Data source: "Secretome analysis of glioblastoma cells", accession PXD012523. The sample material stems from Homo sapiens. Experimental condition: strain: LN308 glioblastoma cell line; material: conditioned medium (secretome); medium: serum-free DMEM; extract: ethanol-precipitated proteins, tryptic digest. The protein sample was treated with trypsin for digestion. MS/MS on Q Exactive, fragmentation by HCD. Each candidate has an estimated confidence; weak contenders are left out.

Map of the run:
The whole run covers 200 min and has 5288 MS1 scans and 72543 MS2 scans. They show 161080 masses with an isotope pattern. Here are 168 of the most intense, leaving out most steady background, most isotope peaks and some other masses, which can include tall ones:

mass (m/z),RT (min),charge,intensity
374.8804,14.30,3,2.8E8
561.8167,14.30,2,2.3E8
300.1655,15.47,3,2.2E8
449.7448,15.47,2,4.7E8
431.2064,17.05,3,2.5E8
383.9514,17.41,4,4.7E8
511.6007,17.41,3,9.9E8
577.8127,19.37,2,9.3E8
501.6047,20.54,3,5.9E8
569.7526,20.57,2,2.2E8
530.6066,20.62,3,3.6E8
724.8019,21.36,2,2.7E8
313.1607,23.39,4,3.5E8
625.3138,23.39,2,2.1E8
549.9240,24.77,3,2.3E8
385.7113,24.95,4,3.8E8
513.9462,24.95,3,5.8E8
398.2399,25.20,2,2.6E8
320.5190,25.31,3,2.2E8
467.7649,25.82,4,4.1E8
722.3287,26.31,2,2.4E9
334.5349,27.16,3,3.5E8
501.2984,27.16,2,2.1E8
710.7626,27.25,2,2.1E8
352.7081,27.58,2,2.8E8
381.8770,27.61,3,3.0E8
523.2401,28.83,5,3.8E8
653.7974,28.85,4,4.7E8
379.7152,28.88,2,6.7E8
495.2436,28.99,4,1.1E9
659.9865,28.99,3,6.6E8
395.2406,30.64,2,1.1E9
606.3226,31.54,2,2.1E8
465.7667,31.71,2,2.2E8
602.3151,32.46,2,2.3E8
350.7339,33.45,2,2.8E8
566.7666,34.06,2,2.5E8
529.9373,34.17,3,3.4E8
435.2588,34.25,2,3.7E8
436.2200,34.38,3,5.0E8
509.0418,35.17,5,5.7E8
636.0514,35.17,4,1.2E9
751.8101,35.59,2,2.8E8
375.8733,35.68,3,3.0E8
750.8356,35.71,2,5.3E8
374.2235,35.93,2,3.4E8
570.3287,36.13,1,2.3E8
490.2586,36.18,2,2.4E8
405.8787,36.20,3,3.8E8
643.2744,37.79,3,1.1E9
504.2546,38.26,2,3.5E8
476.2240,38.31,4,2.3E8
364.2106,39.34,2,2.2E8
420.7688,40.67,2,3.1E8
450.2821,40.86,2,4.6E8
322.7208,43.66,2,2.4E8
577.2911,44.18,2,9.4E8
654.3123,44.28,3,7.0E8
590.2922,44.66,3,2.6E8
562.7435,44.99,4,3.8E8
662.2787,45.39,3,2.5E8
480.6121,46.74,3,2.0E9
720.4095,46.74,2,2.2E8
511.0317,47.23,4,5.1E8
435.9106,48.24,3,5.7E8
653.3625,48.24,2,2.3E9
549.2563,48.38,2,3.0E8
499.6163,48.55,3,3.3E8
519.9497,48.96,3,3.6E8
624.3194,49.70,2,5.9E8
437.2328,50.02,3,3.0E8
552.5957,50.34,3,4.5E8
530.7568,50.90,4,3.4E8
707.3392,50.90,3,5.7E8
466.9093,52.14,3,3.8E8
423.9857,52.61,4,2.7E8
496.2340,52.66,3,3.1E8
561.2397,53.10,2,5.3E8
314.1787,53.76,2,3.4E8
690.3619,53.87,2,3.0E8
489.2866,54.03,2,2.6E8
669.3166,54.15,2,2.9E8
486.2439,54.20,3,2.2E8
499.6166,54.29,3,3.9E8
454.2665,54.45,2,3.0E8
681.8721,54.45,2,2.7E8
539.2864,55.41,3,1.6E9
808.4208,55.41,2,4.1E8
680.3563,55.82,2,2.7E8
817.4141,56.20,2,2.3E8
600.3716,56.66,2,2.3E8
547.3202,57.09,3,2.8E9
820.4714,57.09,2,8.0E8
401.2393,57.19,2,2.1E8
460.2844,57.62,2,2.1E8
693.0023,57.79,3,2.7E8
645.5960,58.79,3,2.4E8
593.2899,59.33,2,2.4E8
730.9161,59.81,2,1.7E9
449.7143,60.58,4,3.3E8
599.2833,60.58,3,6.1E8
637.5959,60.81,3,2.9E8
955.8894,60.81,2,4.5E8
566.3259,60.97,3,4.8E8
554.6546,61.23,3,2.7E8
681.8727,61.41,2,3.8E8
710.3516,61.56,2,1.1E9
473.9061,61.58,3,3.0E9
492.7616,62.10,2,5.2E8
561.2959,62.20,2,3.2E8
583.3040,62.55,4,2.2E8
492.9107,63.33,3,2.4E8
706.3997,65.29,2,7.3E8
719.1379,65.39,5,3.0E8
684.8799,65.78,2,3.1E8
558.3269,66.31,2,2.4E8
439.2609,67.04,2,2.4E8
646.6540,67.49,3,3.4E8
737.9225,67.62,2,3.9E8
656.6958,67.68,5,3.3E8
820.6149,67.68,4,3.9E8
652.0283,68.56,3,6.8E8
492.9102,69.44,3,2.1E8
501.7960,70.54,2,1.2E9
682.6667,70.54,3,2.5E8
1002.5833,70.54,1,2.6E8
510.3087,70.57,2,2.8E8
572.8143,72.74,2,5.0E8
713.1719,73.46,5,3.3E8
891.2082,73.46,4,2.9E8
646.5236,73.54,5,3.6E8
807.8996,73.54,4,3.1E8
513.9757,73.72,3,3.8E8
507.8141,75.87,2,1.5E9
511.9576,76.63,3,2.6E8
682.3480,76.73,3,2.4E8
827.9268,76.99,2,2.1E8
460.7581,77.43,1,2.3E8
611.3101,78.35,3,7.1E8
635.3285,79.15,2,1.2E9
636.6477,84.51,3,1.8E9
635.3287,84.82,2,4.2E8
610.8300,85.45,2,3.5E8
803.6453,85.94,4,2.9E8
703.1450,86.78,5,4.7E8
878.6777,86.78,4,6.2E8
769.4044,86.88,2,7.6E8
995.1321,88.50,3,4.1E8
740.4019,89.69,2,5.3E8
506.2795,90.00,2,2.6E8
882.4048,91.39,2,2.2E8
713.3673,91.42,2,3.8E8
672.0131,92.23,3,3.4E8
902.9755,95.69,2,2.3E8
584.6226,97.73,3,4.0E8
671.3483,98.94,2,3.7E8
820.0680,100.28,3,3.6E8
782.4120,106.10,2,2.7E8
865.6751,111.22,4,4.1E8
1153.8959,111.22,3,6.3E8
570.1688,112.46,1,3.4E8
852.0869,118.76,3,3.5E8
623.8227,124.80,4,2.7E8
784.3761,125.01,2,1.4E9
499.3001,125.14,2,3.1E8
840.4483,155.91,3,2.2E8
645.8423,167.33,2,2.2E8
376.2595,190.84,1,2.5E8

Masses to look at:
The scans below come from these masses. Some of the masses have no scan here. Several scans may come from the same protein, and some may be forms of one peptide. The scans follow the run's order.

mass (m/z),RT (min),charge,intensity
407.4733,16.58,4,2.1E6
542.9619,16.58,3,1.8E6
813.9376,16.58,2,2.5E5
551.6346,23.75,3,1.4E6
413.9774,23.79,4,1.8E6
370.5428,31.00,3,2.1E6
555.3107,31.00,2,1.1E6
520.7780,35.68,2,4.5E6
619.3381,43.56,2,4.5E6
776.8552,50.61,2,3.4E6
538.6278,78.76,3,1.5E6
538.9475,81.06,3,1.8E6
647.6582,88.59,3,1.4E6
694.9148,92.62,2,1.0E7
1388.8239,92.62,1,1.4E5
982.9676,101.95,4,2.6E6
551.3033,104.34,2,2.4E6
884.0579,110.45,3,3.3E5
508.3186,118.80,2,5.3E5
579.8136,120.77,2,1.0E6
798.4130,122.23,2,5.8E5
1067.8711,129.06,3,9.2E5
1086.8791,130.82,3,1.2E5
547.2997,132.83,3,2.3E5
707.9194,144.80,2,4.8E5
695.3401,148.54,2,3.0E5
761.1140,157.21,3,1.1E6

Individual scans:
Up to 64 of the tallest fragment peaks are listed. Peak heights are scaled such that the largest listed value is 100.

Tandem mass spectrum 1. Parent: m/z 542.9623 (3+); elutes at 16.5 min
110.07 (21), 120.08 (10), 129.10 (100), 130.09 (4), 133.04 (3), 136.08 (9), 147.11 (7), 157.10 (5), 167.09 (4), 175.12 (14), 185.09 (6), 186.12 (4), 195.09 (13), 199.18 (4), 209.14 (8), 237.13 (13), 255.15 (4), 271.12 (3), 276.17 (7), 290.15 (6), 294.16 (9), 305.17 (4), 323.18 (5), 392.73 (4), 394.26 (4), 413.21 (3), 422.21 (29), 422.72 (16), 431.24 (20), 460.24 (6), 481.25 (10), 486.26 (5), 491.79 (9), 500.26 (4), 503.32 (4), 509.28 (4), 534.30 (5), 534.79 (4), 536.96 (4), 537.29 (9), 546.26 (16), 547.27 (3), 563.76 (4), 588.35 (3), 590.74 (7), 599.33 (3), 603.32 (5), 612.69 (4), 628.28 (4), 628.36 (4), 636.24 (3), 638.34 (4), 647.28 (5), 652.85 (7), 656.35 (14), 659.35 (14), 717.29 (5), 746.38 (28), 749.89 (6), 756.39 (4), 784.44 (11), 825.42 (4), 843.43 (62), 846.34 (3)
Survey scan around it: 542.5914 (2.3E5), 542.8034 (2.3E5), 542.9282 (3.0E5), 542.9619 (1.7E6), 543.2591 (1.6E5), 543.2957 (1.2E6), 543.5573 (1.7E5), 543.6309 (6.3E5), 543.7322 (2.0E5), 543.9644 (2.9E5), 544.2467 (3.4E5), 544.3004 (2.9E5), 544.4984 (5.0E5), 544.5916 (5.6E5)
Peptide candidates:
#1 KGHVSFKPSLDQQR: 99%
Fragment assignments:
imm H 110.07
imm F 120.08
internal PS-CO 157.10
internal GH-CO 167.09
y1 175.12
internal PS 185.09
b2 186.12
internal GH 195.09
internal HV-CO 209.14
internal HV 237.13
b5++ 255.15
internal FK 276.17
internal GHV 294.16
b3-H2O 305.17
b3 323.18
b7++ 392.73
y7-H2O++ 413.21
y7++ 422.21
y3 431.24
y12+++ 481.25
y8++ 486.26
y13+++ 500.26
b5 509.28
precursor-H2O+++ 536.96
precursor-NH3+++ 537.29
y4 546.26
y10++ 603.32
a6 628.36
b6-H2O 638.34
y11++ 652.85
b6 656.35
y5 659.35
y6 746.38
y13++ 749.89
b7 784.44
y7-H2O 825.42
y7 843.43

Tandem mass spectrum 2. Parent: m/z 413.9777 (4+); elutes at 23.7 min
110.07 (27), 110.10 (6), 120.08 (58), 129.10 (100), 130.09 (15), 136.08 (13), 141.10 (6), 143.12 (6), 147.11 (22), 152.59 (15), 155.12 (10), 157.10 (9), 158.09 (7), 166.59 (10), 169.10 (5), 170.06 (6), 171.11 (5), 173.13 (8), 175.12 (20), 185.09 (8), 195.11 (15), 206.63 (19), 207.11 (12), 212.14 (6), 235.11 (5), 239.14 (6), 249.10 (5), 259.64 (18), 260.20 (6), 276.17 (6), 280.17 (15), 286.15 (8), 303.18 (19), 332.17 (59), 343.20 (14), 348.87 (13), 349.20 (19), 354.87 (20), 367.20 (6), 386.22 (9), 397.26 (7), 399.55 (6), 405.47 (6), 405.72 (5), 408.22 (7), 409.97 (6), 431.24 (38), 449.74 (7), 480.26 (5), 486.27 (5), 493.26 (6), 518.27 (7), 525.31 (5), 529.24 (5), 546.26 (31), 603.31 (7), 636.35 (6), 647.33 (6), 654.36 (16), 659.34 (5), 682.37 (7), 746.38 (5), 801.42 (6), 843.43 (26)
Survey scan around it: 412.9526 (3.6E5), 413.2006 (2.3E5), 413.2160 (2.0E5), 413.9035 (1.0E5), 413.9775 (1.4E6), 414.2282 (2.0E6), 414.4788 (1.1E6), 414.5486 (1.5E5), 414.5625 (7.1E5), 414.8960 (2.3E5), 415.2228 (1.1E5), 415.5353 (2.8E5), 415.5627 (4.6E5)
Relative to scan 1, the neutral mass is about 26.02 Da heavier. Shared peaks include that scan's y1, y3, y4, y5, y6, y7, y8++ and y10++. Moved by the same mass: scan 1's b2 to 212.14, b3 to 349.20, b6 to 682.37.
Peptide candidates:
#1 (+26)-KGHVSFKPSLDQQR: 85%
Fragment assignments:
imm H 110.07
imm F 120.08
b1 155.12
internal PS-CO 157.10
y1-NH3 158.09
b3-NH3++ 166.59
y1 175.12
internal PS 185.09
b2-NH3 195.11
internal SF-CO 207.11
b2 212.14
internal SF 235.11
b5-NH3++ 259.64
internal FK 276.17
y2-NH3 286.15
y2 303.18
b3-NH3 332.17
b3 349.20
b11+++ 408.22
y3 431.24
y8++ 486.27
b5-NH3 518.27
y4-NH3 529.24
y4 546.26
y10++ 603.31
y5 659.34
b6 682.37
y6 746.38
y7 843.43

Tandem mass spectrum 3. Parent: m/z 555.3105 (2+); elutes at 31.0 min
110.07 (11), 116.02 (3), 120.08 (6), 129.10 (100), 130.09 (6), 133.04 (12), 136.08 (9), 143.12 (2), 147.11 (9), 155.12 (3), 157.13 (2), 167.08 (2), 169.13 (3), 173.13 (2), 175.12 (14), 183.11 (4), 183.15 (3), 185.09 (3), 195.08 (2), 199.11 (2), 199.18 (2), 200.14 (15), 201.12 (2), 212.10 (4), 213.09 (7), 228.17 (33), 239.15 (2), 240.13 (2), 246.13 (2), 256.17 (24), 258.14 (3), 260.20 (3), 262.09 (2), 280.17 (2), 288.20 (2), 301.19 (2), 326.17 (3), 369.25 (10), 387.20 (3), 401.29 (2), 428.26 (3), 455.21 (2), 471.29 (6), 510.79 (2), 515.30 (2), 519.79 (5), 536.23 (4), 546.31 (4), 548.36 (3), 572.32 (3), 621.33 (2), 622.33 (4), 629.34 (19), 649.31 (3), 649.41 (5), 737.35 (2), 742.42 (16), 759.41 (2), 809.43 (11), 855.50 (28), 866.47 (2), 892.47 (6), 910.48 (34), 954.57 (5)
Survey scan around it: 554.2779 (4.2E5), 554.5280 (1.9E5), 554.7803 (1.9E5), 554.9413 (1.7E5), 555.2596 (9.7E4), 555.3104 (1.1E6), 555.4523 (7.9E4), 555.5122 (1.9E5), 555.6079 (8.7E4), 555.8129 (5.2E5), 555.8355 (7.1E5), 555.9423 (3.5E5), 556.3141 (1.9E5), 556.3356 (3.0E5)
Peptide candidates:
#1 AKTC(cam)TFILR: 99%
Fragment assignments:
imm F 120.08
imm C(cam) 133.04
y1 175.12
b2-NH3 183.11
b2 200.14
y2 288.20
b3 301.19
y3 401.29
y8-H2O++ 510.79
y8++ 519.79
precursor-H2O++ 546.31
y6 809.43
y7-H2O 892.47
y7 910.48

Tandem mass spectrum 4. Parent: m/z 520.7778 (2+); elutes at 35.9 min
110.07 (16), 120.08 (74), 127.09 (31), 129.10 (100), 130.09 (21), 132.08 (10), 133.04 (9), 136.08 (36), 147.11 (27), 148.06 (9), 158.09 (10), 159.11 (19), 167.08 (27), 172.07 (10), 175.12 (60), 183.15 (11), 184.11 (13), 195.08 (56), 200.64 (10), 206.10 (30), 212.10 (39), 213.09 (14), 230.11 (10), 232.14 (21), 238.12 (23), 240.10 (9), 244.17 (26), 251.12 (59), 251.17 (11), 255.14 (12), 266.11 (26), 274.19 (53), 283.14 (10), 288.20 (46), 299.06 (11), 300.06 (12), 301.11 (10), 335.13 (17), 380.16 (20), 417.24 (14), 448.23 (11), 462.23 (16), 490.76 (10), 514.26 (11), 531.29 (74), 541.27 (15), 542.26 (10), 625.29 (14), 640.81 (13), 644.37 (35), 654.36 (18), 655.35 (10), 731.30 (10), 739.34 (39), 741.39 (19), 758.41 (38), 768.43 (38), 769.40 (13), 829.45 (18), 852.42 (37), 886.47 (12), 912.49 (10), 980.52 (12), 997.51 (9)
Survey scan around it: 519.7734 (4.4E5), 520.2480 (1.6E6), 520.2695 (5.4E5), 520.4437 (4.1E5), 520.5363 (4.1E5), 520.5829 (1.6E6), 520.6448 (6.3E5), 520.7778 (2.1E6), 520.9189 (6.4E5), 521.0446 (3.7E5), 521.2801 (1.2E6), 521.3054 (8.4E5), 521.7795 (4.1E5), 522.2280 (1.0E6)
Peptide candidates:
#1 (+26)-QGANINEIR: 85%
Fragment assignments:
a1 127.09
y1-NH3 158.09
y1 175.12
a2 184.11
b2-NH3 195.08
b2 212.10
a3 255.14
b3-NH3 266.11
b3 283.14
y2 288.20
b4-NH3 380.16
y3 417.24
y4-NH3 514.26
y4 531.29
y5 644.37
y6-NH3 741.39
y6 758.41
y7 829.45
y8 886.47

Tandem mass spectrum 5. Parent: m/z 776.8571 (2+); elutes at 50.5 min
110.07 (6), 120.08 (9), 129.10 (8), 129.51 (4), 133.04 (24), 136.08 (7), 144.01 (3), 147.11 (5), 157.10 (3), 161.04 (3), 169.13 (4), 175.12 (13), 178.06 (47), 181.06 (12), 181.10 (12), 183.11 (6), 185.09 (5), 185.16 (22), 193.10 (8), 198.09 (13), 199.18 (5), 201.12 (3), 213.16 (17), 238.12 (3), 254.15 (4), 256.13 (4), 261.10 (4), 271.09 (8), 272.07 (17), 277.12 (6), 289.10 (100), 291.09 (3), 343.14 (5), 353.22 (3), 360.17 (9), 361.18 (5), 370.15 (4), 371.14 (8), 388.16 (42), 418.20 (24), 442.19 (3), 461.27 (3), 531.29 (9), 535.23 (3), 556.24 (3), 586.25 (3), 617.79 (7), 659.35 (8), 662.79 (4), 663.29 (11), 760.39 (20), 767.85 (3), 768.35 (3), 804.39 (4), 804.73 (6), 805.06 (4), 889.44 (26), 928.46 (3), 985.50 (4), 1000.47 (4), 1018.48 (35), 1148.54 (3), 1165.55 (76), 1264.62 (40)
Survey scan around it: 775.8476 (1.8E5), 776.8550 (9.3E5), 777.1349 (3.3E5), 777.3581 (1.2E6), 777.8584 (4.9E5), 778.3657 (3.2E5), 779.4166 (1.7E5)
Peptide candidates:
#1 C(cam)QVFEETQIGGER: 99%
Fragment assignments:
imm F 120.08
a1 133.04
y1 175.12
a2 261.10
b2-H2O 271.09
b2-NH3 272.07
internal FE 277.12
b2 289.10
a3 360.17
y3 361.18
b3-H2O 370.15
b3-NH3 371.14
b3 388.16
y4 418.20
y5 531.29
b4 535.23
y6 659.35
y7 760.39
precursor-H2O++ 767.85
precursor-NH3++ 768.35
y8 889.44
y9-H2O 1000.47
y9 1018.48
y10 1165.55
y11 1264.62

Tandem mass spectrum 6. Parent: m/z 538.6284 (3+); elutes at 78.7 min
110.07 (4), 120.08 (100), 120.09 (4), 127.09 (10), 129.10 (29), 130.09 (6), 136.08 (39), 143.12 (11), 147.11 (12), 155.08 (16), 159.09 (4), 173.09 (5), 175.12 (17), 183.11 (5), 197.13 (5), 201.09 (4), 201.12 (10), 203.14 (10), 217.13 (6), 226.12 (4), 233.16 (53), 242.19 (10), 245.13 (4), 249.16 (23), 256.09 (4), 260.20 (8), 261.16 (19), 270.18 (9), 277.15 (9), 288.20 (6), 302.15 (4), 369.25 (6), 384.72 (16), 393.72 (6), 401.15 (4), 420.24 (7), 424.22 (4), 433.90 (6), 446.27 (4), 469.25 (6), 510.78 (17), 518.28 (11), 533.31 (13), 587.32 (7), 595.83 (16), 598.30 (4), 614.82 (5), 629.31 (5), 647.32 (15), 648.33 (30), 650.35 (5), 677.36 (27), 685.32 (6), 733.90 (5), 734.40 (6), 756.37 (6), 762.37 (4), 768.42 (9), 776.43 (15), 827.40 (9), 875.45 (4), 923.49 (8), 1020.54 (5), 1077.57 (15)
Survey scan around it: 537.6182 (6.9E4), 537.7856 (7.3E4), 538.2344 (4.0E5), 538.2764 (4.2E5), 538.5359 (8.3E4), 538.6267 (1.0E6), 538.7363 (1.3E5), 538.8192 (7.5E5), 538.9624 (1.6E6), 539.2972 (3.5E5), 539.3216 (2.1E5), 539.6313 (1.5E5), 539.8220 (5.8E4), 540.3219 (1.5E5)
Peptide candidates:
#1 FLYLGPFKDSATVR: 99%
Fragment assignments:
imm F 120.08
internal GP-CO 127.09
imm Y 136.08
internal GP 155.08
internal AT 173.09
y1 175.12
internal TV-H2O 183.11
internal TV 201.12
internal PF-CO 217.13
a2 233.16
internal PF 245.13
internal LY-CO 249.16
b2 261.16
internal LY 277.15
internal GPF 302.15
b3 424.22
y4 446.27
y9++ 510.78
y5 533.31
y11-NH3++ 587.32
y11++ 595.83
y6 648.33
y12++ 677.36
y13++ 733.90
y13++ isotope 734.40
y7 776.43
y8 923.49
y9 1020.54
y10 1077.57

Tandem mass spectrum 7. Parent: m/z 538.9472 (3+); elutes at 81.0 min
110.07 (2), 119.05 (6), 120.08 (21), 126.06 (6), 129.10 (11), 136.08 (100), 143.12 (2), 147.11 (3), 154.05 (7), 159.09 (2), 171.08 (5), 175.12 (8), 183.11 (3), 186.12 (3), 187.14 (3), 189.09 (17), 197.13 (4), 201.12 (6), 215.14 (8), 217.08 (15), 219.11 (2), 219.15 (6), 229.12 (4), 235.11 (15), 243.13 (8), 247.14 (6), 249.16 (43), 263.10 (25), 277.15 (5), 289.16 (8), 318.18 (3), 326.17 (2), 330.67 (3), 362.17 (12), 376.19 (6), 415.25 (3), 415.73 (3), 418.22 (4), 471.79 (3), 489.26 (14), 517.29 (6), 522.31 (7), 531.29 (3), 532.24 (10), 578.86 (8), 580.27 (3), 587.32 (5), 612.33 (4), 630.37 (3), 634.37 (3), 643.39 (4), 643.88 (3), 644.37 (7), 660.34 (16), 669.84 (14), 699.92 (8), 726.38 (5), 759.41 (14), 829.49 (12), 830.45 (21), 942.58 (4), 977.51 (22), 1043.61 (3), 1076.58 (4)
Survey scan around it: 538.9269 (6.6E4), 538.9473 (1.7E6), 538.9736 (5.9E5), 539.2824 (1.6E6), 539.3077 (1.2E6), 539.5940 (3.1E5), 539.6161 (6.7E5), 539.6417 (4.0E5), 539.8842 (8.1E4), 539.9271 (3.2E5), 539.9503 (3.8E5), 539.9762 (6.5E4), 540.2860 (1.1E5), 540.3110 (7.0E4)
Peptide candidates:
#1 YLDFVFAVKNENR: 99%
Fragment assignments:
imm F 120.08
imm Y 136.08
y1 175.12
internal LD-CO 201.12
internal FA 219.11
internal FV-CO 219.15
internal LD 229.12
internal DF-CO 235.11
internal FV 247.14
a2 249.16
internal DF 263.10
b2 277.15
y2 289.16
internal VFA 318.18
y5++ 330.67
internal DFV 362.17
internal LDF 376.19
y7++ 415.73
y8++ 489.26
y4 532.24
y10++ 612.33
y5 660.34
y11++ 669.84
y12++ 726.38
y6 759.41
y7 830.45
y8 977.51
y9 1076.58
Probable second peptide in the scan: SELELTLGKLEQVR/3 at m/z 538.97, with b2 217.08, y4 531.29, y5 644.37, y7 829.49, y8 942.58, y9 1043.61

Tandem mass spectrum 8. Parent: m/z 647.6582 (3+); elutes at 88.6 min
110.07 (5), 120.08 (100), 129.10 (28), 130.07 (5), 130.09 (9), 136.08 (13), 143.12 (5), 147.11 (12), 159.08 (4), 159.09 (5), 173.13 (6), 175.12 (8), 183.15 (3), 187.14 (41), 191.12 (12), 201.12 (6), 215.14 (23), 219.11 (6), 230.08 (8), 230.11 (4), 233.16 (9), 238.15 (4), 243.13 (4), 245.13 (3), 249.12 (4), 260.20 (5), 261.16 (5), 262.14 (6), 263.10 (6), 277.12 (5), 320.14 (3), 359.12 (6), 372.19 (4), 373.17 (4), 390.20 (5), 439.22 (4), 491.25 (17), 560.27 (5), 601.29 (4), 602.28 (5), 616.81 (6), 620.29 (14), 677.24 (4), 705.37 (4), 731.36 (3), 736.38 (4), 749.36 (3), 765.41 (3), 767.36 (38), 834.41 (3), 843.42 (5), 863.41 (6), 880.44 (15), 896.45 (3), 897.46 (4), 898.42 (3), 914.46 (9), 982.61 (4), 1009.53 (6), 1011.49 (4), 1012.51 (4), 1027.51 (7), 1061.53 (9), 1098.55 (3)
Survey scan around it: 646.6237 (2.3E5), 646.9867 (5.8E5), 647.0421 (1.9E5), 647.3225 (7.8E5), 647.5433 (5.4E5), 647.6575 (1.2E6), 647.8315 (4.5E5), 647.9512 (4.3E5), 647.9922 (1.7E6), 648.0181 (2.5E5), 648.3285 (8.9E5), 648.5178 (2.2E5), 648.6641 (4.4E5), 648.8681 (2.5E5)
Peptide candidates:
#1 EKAANSLEAFIFETQDK: 99%
Fragment assignments:
imm F 120.08
y1-H2O 129.10
y1-NH3 130.09
y1 147.11
internal SL-CO 173.13
internal AF-CO 191.12
internal SL 201.12
internal LE-CO 215.14
internal AF 219.11
internal TQ 230.11
internal FI-CO 233.16
internal LE 243.13
b5-NH3++ 249.12
internal FI 261.16
y2 262.14
internal FE 277.12
y3-H2O 372.19
y3-NH3 373.17
y3 390.20
y4 491.25
b6 601.29
y5-H2O 602.28
y5 620.29
y6 767.36
b8 843.42
y7-NH3 863.41
y7 880.44
b9-H2O 896.45
y16-H2O++ 897.46
b9 914.46
y8 1027.51
b10 1061.53
y9 1098.55

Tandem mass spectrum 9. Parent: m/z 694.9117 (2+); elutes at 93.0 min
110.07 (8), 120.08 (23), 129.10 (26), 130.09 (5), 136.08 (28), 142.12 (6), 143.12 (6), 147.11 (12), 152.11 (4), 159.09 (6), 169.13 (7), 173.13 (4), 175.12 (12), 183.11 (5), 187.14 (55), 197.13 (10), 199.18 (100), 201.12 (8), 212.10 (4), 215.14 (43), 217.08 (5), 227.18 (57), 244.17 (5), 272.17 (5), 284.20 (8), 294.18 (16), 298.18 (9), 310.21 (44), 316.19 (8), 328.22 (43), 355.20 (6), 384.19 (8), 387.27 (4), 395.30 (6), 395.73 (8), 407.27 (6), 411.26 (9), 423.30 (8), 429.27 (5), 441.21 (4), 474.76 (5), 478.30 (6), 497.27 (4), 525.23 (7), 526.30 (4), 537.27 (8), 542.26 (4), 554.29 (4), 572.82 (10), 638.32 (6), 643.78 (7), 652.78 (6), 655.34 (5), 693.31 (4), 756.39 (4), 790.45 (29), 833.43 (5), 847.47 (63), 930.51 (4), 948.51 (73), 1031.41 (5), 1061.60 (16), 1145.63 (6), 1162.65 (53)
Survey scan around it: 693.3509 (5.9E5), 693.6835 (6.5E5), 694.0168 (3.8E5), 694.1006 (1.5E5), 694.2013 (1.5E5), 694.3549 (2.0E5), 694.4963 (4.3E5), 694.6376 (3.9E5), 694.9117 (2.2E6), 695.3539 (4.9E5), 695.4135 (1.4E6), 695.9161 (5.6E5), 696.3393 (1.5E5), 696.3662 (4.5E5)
Peptide candidates:
#1 IITLTGPTNAIFK: 99%
Fragment assignments:
imm F 120.08
y1-H2O 129.10
y1-NH3 130.09
y1 147.11
internal IT-CO 187.14
internal IT-H2O 197.13
a2 199.18
internal IT 215.14
b2 227.18
y2 294.18
internal TLT-H2O 298.18
b3-H2O 310.21
internal TLT 316.19
b3 328.22
internal PTNA 384.19
y7++ 395.73
y3 407.27
b4-H2O 423.30
internal ITLT 429.27
y9++ 474.76
y4 478.30
internal PTNAI 497.27
y11-H2O++ 572.82
y7 790.45
y8 847.47
y9-H2O 930.51
y9 948.51
y10 1061.60
y11 1162.65

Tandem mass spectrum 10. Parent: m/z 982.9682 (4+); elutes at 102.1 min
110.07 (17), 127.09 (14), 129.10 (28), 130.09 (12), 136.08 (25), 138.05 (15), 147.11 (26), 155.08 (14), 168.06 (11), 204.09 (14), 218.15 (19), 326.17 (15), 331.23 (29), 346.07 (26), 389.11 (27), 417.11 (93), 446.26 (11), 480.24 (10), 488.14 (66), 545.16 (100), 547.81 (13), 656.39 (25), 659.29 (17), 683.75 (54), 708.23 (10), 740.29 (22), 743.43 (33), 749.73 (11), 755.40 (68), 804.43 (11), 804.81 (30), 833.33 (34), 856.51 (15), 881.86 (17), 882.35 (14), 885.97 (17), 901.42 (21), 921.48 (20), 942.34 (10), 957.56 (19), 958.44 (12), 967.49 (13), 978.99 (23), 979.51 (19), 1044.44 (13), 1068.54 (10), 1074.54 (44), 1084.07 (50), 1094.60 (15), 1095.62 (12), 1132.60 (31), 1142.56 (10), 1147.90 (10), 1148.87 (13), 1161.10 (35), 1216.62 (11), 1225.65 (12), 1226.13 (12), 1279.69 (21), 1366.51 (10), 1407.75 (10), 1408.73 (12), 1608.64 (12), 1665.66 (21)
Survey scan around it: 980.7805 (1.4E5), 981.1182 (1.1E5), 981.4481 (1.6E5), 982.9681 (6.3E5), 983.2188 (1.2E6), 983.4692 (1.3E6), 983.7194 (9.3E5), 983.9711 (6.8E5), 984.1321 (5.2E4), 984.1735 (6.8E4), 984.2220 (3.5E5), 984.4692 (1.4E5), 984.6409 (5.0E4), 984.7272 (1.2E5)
Peptide candidates:
#1 C(pyrocam)SDAAGYPHATHDLEGPPLDAYSIQGQHTISPLDLAK: 70%
Fragment assignments:
imm H 110.07
internal GP-CO 127.09
y1-H2O 129.10
y1-NH3 130.09
imm Y 136.08
y1 147.11
internal GP 155.08
y2 218.15
internal PLD 326.17
y3 331.23
b3 346.07
a4 389.11
b4 417.11
y4 446.26
b5 488.14
b6 545.16
y10++ 547.81
y6 656.39
internal PHATHD 659.29
b13++ 683.75
b7 708.23
b14++ 740.29
y7 743.43
y21+++ 755.40
y15++ 804.43
b15++ 804.81
b16++ 833.33
y8 856.51
b17++ 881.86
y16++ 885.97
y17++ 921.48
b9 942.34
y9 957.56
y18++ 978.99
b20++ 1044.44
y30+++ 1074.54
y20++ 1084.07
y10 1094.60
y21++ 1132.60
y32+++ 1147.90
y22++ 1161.10
y23-H2O++ 1216.62
y12 1279.69
b13 1366.51
y13 1407.75
b15 1608.64
b16 1665.66

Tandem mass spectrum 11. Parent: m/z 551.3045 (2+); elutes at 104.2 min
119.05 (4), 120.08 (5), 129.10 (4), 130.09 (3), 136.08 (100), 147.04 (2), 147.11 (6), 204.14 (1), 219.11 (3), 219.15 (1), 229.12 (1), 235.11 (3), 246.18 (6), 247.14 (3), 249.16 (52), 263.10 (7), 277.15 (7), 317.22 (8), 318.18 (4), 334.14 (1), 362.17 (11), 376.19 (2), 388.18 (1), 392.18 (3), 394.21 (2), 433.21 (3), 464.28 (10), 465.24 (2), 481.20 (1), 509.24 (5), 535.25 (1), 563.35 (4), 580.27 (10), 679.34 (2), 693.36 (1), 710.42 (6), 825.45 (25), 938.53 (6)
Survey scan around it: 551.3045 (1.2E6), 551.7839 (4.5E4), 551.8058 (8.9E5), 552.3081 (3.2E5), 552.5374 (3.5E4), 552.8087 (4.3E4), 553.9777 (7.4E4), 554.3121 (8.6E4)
Relative to scan 7, the neutral mass is about 513.23 Da lighter. Shared peaks include that scan's b2. Moved by the same mass: scan 7's y5 to 147.11 (y1 here), y6 to 246.18 (y2 here), y7 to 317.22 (y3 here), y8 to 464.28 (y4 here), y9 to 563.35 (y5 here).
Peptide candidates:
#1 YLDFVFAVK: 99%
Fragment assignments:
imm F 120.08
y1-H2O 129.10
y1-NH3 130.09
imm Y 136.08
y1 147.11
internal FA 219.11
internal FV-CO 219.15
internal LD 229.12
internal DF-CO 235.11
y2 246.18
internal FV 247.14
a2 249.16
internal DF 263.10
b2 277.15
y3 317.22
internal VFA 318.18
internal DFV 362.17
internal LDF 376.19
b3 392.18
internal FVF 394.21
y4 464.28
internal FVFA 465.24
internal DFVF 509.24
y5 563.35
y6 710.42
y7 825.45
y8 938.53

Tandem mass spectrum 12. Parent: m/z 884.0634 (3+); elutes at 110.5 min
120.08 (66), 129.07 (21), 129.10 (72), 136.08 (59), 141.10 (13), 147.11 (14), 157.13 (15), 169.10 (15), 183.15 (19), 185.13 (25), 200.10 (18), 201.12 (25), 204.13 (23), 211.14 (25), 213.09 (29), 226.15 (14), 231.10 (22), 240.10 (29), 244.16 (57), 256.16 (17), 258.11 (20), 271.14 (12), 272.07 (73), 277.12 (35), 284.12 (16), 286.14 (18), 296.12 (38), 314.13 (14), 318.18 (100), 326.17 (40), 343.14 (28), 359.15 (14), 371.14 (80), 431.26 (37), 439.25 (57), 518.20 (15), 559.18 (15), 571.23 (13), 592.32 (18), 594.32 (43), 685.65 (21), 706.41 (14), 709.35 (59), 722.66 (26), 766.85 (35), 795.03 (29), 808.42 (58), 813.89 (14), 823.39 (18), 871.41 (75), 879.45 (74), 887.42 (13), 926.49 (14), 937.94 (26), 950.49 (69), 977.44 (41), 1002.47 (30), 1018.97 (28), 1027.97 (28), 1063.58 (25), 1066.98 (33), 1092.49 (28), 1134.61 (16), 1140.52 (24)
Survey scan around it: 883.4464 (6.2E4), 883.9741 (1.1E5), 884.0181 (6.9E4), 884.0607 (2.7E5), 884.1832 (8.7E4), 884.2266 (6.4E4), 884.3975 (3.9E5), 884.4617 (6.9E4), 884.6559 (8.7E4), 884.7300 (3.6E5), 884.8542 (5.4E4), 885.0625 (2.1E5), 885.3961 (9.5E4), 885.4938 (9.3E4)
Peptide candidates:
#1 C(cam)Q(-nh3)VFEETQIGGERYNFFTGC(cam)PK: 75%
Fragment assignments:
imm F 120.08
y1-H2O 129.10
imm Y 136.08
y1 147.11
y2-H2O 226.15
y2 244.16
b2 272.07
a3 343.14
internal ETQ 359.15
b3 371.14
b4 518.20
y13++ 766.85
y14++ 823.39
y15++ 887.42
y16++ 937.94
y17++ 1002.47
y18++ 1066.98
y19++ 1140.52

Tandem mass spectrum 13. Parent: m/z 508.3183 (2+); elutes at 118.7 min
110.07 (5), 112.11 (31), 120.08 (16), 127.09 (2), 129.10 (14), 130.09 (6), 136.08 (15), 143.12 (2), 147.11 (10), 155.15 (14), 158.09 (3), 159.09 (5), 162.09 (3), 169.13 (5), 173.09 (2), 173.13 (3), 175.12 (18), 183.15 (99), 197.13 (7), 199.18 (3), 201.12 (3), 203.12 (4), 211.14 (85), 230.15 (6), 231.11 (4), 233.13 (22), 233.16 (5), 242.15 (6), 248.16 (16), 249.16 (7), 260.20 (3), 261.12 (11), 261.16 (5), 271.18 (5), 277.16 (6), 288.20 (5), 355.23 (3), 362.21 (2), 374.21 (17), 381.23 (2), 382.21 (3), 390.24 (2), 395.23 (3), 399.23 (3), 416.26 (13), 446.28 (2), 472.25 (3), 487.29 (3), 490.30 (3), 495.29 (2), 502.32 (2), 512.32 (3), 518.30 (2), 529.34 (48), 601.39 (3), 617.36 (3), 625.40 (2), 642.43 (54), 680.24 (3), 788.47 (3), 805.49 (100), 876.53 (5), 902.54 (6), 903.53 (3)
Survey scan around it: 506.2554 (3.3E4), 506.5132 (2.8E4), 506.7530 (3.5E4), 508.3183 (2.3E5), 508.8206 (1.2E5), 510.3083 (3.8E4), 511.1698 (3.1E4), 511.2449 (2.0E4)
Peptide candidates:
#1 (+26)-LAYILQIR: 85%
Fragment assignments:
a1 112.11
imm Y 136.08
y1-NH3 158.09
y1 175.12
a2 183.15
b2 211.14
internal LQ 242.15
internal YI-CO 249.16
y2-NH3 271.18
internal YI 277.16
y2 288.20
internal ILQ 355.23
b3 374.21
internal YIL 390.24
y3-NH3 399.23
y3 416.26
b4 487.29
y4-NH3 512.32
internal YILQ 518.30
y4 529.34
y5-NH3 625.40
y5 642.43
y6-NH3 788.47
y6 805.49
y7 876.53

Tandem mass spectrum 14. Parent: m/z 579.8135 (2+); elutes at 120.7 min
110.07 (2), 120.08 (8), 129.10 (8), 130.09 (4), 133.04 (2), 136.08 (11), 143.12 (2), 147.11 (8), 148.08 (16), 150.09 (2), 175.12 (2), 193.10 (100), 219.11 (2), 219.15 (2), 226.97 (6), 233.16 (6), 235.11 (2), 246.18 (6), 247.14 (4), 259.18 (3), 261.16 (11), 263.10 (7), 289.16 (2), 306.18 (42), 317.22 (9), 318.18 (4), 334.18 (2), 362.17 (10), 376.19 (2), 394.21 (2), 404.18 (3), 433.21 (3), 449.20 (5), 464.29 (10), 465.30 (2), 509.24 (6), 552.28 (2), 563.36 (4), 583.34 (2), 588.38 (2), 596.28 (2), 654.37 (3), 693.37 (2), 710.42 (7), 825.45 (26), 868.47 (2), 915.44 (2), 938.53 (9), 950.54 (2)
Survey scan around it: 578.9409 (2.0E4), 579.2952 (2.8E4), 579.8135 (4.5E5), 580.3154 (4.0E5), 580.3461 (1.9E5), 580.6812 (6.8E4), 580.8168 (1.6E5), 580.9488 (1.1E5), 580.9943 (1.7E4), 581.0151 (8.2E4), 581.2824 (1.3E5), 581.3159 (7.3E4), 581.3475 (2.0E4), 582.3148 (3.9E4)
Relative to scan 11, the neutral mass is about 57.02 Da heavier. Shared peaks include that scan's y1, y2, y3, y4, y5, y6, y7 and y8. Shifted by that mass: that scan's b2 to 334.18, b3 to 449.20.
Peptide candidates:
#1 (cam)-YLDFVFAVK: 90%
Fragment assignments:
imm F 120.08
y1-H2O 129.10
y1-NH3 130.09
imm Y 136.08
y1 147.11
a1 193.10
internal FA 219.11
internal FV-CO 219.15
internal DF-CO 235.11
y2 246.18
internal FV 247.14
internal DF 263.10
a2 306.18
y3 317.22
internal VFA 318.18
b2 334.18
internal DFV 362.17
internal LDF 376.19
internal FVF 394.21
b3 449.20
y4 464.29
internal DFVF 509.24
y5 563.36
b4 596.28
y6 710.42
y7 825.45
y8 938.53

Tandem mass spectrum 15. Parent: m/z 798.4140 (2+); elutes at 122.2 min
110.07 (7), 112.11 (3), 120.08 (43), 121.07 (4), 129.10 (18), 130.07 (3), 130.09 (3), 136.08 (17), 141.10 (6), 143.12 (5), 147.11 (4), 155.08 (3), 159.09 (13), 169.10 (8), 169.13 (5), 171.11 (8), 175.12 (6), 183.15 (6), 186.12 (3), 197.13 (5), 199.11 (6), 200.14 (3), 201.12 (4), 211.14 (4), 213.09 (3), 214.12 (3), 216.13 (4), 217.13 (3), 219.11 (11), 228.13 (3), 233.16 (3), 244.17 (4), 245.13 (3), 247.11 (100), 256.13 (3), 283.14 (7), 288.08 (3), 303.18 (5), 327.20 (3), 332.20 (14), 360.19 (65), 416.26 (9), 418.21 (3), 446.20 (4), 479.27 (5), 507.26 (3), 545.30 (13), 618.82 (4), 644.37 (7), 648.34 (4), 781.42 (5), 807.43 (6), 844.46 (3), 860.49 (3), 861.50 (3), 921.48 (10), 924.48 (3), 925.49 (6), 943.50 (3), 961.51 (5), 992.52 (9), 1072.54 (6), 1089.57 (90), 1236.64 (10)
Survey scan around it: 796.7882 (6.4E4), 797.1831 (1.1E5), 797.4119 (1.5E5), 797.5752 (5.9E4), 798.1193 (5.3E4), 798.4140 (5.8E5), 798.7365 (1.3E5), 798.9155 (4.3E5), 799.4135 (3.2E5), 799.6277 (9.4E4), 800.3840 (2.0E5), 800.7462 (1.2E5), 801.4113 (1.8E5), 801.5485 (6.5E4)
Peptide candidates:
#1 (+26)-YGLFPANYVELRQ: 85%
Fragment assignments:
imm F 120.08
imm Y 136.08
internal PA-CO 141.10
internal GL-CO 143.12
internal PA 169.10
internal GL 171.11
internal FP-CO 217.13
a2 219.11
internal FP 245.13
b2 247.11
internal PAN 283.14
y2 303.18
a3 332.20
b3 360.19
y3 416.26
internal PANY 446.20
a4 479.27
b4 507.26
y10++ 618.82
y5 644.37
y6 807.43
y7 921.48
y8 992.52
y9-NH3 1072.54
y9 1089.57
y10 1236.64

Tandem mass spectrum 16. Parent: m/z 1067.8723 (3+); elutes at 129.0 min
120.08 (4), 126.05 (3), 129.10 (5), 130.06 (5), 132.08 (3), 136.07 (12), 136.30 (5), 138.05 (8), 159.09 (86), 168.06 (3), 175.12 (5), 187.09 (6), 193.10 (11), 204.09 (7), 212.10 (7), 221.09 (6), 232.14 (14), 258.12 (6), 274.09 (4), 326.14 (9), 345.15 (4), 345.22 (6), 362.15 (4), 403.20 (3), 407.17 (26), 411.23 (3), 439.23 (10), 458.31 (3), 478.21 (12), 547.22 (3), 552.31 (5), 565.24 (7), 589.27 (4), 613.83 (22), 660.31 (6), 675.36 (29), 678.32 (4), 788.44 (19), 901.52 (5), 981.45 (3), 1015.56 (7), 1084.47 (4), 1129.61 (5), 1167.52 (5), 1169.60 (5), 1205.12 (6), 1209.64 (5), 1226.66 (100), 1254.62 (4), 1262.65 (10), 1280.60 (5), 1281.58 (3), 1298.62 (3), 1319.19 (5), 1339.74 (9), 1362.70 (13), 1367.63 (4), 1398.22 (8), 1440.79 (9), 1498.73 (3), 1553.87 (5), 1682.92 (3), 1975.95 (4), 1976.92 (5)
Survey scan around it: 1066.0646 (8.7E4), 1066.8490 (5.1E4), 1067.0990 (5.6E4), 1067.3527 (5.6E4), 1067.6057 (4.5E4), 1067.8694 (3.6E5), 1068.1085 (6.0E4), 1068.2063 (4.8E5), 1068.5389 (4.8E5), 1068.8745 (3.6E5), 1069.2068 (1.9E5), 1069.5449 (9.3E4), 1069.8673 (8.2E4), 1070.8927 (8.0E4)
Peptide candidates:
#1 GYWASLDASTQTTHELTIPNNLIGC(cam)IIGR: 99%
Fragment assignments:
imm Y 136.07
imm W 159.09
y1 175.12
a2 193.10
internal PN 212.10
b2 221.09
y2 232.14
internal WA 258.12
internal PNN 326.14
internal WAS 345.15
y3 345.22
b3 407.17
internal IPNN 439.23
y4 458.31
b4 478.21
b5-H2O 547.22
internal PNNLI 552.31
b5 565.24
y11++ 613.83
b6-H2O 660.31
y6 675.36
b6 678.32
y7 788.44
y8 901.52
y9 1015.56
y10 1129.61
y21++ 1169.60
y22++ 1205.12
y11-NH3 1209.64
y11 1226.66
y23++ 1262.65
y24++ 1319.19
y12 1339.74
y25++ 1362.70
y26++ 1398.22
y13 1440.79
y14 1553.87
y15 1682.92

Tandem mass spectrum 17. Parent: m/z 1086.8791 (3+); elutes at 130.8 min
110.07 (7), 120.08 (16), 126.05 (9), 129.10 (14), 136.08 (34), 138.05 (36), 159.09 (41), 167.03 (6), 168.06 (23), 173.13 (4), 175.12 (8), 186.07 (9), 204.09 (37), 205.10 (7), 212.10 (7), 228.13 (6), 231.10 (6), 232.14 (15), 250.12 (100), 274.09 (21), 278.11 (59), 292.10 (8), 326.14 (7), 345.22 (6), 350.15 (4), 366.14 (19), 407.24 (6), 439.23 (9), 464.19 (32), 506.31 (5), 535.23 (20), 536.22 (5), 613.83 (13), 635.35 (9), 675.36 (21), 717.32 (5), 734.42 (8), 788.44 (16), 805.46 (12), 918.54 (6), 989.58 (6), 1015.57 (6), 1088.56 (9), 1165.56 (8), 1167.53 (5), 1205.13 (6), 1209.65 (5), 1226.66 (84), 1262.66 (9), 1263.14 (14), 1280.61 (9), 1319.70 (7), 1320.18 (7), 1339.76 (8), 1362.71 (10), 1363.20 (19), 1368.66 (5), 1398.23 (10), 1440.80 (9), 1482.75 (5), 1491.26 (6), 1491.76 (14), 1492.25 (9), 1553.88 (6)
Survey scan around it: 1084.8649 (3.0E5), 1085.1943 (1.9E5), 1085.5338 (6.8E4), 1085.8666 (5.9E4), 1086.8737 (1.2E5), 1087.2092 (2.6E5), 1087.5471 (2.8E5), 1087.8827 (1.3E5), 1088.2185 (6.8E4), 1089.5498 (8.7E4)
Against scan 16, this peptide measures about 57.02 Da heavier. Shared peaks include that scan's y11, y11++, y12, y13, y14, y22++, y25++ and y26++. Moved by the same mass: scan 16's b2 to 278.11, b3 to 464.19, b4 to 535.23.
Peptide candidates:
#1 (cam)-GYWASLDASTQTTHELTIPNNLIGC(cam)IIGR: 70%
Fragment assignments:
imm H 110.07
imm Y 136.08
imm W 159.09
y1 175.12
internal PN 212.10
internal NL 228.13
y2 232.14
a2 250.12
b2 278.11
internal PNN 326.14
y3 345.22
internal YW 350.15
internal IPNN 439.23
b3 464.19
b4 535.23
y11++ 613.83
y6 675.36
b6-H2O 717.32
y7 788.44
y9 1015.57
y22++ 1205.13
y11-NH3 1209.65
y11 1226.66
y12 1339.76
y25++ 1362.71
y25++ isotope 1363.20
y26++ 1398.23
y13 1440.80
y27-NH3++ 1482.75
y27++ 1491.26
y27++ isotope 1491.76
y14 1553.88

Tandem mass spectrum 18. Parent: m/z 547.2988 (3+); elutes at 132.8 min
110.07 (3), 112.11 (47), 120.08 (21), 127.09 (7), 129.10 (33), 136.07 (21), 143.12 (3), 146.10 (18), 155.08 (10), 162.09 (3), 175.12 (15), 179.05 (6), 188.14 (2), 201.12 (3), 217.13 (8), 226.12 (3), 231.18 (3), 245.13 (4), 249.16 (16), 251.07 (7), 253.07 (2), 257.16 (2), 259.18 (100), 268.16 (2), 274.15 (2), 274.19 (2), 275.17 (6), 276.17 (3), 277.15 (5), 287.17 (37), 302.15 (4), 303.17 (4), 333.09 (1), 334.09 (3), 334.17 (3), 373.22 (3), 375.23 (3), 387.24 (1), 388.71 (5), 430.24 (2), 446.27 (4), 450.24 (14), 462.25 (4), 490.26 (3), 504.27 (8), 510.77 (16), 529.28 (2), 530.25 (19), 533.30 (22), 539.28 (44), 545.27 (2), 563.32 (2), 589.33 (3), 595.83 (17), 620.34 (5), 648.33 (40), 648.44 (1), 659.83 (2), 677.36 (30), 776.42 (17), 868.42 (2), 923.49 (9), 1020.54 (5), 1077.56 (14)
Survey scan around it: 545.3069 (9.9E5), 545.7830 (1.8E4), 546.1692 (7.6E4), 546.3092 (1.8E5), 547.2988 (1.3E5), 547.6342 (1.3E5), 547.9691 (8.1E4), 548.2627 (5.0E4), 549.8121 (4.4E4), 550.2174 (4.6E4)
Relative to scan 6, the neutral mass is about 26.01 Da heavier. Recurring here: scan 6's y6, y7, y8, y9, y9++, y10, y11++ and y12++. Moved by the same mass: scan 6's b2 to 287.17, b3 to 450.24.
Peptide candidates:
#1 (+26)-FLYLGPFKDSATVR: 85%
Fragment assignments:
imm F 120.08
internal GP-CO 127.09
imm Y 136.07
a1 146.10
internal GP 155.08
y1 175.12
internal TV 201.12
internal PF-CO 217.13
internal PF 245.13
internal LY-CO 249.16
y2-NH3 257.16
a2 259.18
internal LGP 268.16
y2 274.19
internal LY 277.15
b2 287.17
internal GPF 302.15
internal YLG 334.17
internal PFK 373.22
y3 375.23
y7++ 388.71
internal GPFK 430.24
y4 446.27
b3 450.24
y8++ 462.25
y9++ 510.77
y5 533.30
y10++ 539.28
b4 563.32
y11++ 595.83
b5 620.34
y6 648.33
y12++ 677.36
y7 776.42
y8 923.49
y9 1020.54
y10 1077.56

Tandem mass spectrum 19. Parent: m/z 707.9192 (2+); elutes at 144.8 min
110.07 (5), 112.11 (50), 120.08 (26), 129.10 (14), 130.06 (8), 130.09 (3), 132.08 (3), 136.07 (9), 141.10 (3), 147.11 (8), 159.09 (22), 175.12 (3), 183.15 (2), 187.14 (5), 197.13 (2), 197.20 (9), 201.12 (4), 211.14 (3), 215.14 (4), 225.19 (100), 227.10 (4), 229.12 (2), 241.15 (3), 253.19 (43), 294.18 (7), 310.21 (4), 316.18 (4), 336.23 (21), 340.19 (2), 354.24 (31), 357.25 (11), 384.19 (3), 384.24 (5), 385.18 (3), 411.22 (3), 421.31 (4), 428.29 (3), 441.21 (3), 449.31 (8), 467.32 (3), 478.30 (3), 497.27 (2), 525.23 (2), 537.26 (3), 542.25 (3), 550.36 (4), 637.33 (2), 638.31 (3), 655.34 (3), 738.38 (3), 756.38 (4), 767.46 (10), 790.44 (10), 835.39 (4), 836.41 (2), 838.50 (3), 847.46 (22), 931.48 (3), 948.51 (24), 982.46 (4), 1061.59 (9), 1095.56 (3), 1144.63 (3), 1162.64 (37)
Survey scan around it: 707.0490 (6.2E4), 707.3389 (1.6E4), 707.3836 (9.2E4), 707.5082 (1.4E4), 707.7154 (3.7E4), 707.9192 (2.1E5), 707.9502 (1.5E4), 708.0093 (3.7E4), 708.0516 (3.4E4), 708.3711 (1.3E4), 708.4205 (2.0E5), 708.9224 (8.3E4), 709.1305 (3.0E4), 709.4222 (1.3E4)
Against scan 9, the neutral mass is about 26.02 Da heavier. Recurring here: that scan's y1, y2, y4, y7, y8, y9, y10 and y11. Shifted by that mass: that scan's b2 to 253.19, b3 to 354.24.
Peptide candidates:
#1 (+26)-IITLTGPTNAIFK: 65%
Fragment assignments:
a1 112.11
imm F 120.08
y1-H2O 129.10
y1-NH3 130.09
y1 147.11
internal IT-CO 187.14
internal IT-H2O 197.13
internal IT 215.14
a2 225.19
b2 253.19
y2 294.18
internal TLT 316.18
b3-H2O 336.23
b3 354.24
internal PTNA 384.19
b4-H2O 449.31
b4 467.32
y4 478.30
b5-H2O 550.36
y7 790.44
y8 847.46
y9-NH3 931.48
y9 948.51
y10 1061.59
y11-H2O 1144.63
y11 1162.64

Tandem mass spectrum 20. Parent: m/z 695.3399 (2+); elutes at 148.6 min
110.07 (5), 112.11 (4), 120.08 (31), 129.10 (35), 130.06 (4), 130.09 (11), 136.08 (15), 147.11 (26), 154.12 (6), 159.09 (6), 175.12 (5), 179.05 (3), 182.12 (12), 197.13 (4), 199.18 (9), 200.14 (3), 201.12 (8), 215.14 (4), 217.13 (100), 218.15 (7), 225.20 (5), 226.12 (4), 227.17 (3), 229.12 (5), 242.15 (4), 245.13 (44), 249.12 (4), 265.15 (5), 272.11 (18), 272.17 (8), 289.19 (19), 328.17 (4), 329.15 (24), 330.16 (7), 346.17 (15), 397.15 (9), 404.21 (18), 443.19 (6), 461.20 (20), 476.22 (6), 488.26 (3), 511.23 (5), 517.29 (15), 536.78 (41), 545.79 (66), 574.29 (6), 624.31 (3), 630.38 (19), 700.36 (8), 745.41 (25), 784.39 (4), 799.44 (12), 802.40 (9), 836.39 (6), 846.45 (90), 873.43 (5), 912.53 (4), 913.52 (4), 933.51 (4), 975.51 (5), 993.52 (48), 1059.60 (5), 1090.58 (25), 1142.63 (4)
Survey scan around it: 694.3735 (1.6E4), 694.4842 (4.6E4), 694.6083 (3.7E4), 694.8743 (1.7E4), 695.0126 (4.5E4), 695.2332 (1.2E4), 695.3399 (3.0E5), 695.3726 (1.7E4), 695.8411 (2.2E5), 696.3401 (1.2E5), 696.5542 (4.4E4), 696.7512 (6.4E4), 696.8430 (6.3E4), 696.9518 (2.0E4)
Peptide candidates:
#1 C(pyrocam)GVPFTDLLDAAK: 70%
Fragment assignments:
imm F 120.08
y1-H2O 129.10
y1-NH3 130.09
y1 147.11
internal VP 197.13
internal LL-CO 199.18
y2-H2O 200.14
y2-NH3 201.12
internal PF-CO 217.13
y2 218.15
internal LL 227.17
internal DL 229.12
internal PF 245.13
internal FT 249.12
a3 272.11
y3 289.19
internal PFT-H2O 328.17
internal PFT 346.17
b4 397.15
y4 404.21
internal PFTD 461.20
y9-H2O++ 488.26
y5 517.29
y10-H2O++ 536.78
y10++ 545.79
internal PFTDL 574.29
y6 630.38
y7 745.41
y8 846.45
y9-H2O 975.51
y9 993.52
y10 1090.58

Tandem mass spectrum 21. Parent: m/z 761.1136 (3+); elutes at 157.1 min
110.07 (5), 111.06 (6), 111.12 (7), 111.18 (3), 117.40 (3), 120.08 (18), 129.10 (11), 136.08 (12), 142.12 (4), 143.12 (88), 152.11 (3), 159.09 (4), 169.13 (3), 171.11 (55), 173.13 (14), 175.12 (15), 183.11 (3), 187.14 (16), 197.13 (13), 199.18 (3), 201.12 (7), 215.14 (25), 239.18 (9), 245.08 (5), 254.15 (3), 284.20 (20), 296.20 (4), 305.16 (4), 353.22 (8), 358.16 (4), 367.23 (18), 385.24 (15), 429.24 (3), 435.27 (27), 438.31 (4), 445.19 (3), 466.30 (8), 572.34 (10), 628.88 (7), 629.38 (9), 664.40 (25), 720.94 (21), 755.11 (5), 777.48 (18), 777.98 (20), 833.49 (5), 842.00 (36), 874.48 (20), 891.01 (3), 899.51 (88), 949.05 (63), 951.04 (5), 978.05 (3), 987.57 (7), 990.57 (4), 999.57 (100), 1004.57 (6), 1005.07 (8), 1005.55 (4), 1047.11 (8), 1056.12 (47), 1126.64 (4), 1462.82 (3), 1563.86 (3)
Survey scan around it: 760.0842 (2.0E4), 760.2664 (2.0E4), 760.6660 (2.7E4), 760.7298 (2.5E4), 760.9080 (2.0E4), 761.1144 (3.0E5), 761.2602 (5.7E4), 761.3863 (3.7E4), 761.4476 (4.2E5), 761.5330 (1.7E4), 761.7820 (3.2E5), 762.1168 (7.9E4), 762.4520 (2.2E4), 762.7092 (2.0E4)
Peptide candidates:
#1 GILTVDELLAIRIPLNDLFR: 99%
Fragment assignments:
imm F 120.08
a2 143.12
b2 171.11
internal TV-CO 173.13
y1 175.12
internal TV-H2O 183.11
internal LT-CO 187.14
internal LT-H2O 197.13
internal TV 201.12
internal LT 215.14
internal DE 245.08
b3 284.20
y2-NH3 305.16
internal DEL 358.16
b4-H2O 367.23
b4 385.24
internal LTVD 429.24
y3 435.27
internal TVDE 445.19
b5-H2O 466.30
y9++ 572.34
y10++ 628.88
y10++ isotope 629.38
y11++ 664.40
y12++ 720.94
precursor-H2O+++ 755.11
y13++ 777.48
y13++ isotope 777.98
y14-NH3++ 833.49
y14++ 842.00
y7 874.48
y15-NH3++ 891.01
y15++ 899.51
y16++ 949.05
y8 987.57
y17-H2O++ 990.57
y17++ 999.57
y18-H2O++ 1047.11
y18++ 1056.12
y9-NH3 1126.64

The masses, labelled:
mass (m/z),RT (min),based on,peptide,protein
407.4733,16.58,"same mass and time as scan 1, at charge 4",KGHVSFKPSLDQQR,ITIH3
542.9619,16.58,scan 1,KGHVSFKPSLDQQR,ITIH3
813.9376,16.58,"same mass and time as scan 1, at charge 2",KGHVSFKPSLDQQR,ITIH3
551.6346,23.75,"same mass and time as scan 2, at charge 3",(+26)-KGHVSFKPSLDQQR,ITIH3
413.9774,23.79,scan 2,(+26)-KGHVSFKPSLDQQR,ITIH3
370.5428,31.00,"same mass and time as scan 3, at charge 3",AKTC(cam)TFILR,CCT7
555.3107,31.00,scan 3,AKTC(cam)TFILR,CCT7
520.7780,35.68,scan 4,(+26)-QGANINEIR,PCBP1
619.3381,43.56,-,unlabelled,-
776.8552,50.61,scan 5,C(cam)QVFEETQIGGER,CCT7
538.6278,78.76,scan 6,FLYLGPFKDSATVR,CDH6
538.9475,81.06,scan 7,YLDFVFAVKNENR,LAMP2
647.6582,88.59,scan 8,EKAANSLEAFIFETQDK,HYOU1
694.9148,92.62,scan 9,IITLTGPTNAIFK,PCBP1
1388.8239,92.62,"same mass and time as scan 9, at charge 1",IITLTGPTNAIFK,PCBP1
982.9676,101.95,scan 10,C(pyrocam)SDAAGYPHATHDLEGPPLDAYSIQGQHTISPLDLAK (uncertain),"PCBP1, if the peptide is right"
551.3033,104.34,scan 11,YLDFVFAVK,LAMP2
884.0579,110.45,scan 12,C(cam)Q(-nh3)VFEETQIGGERYNFFTGC(cam)PK (uncertain),"CCT7, if the peptide is right"
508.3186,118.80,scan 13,(+26)-LAYILQIR,CDH6
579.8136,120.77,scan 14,(cam)-YLDFVFAVK,LAMP2
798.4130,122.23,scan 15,(+26)-YGLFPANYVELRQ,CTTN
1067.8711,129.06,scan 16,GYWASLDASTQTTHELTIPNNLIGC(cam)IIGR,PCBP1
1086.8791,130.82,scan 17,(cam)-GYWASLDASTQTTHELTIPNNLIGC(cam)IIGR (uncertain),"PCBP1, if the peptide is right"
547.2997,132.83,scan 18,(+26)-FLYLGPFKDSATVR,CDH6
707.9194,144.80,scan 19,(+26)-IITLTGPTNAIFK (uncertain),"PCBP1, if the peptide is right"
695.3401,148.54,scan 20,C(pyrocam)GVPFTDLLDAAK (uncertain),"AMPD2, if the peptide is right"
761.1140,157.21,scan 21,GILTVDELLAIRIPLNDLFR,LAMP2

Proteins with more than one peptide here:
- Scans 3 and 5: 2 peptides of T-complex protein 1 subunit eta (CCT7, Q99832). These scans cover residues 345-357 and 367-375 of its 543 residues. Scan 12 may belong here too.
- Scans 4, 9 and 16: 3 peptides of Poly(rC)-binding protein 1 (PCBP1, Q15365). These scans cover residues 58-70 and 269-306 of its 356 residues. Scans 10, 17 and 19 may belong here too.
- Scans 6, 13 and 18: 2 peptides of Cadherin-6 (CDH6, P55285). These scans cover residues 358-371 and 386-393 of its 790 residues.
- Scans 7, 11, 14 and 21: 3 peptides of Lysosome-associated membrane glycoprotein 2 (LAMP2, P13473). These scans cover residues 133-152 and 281-293 of its 410 residues.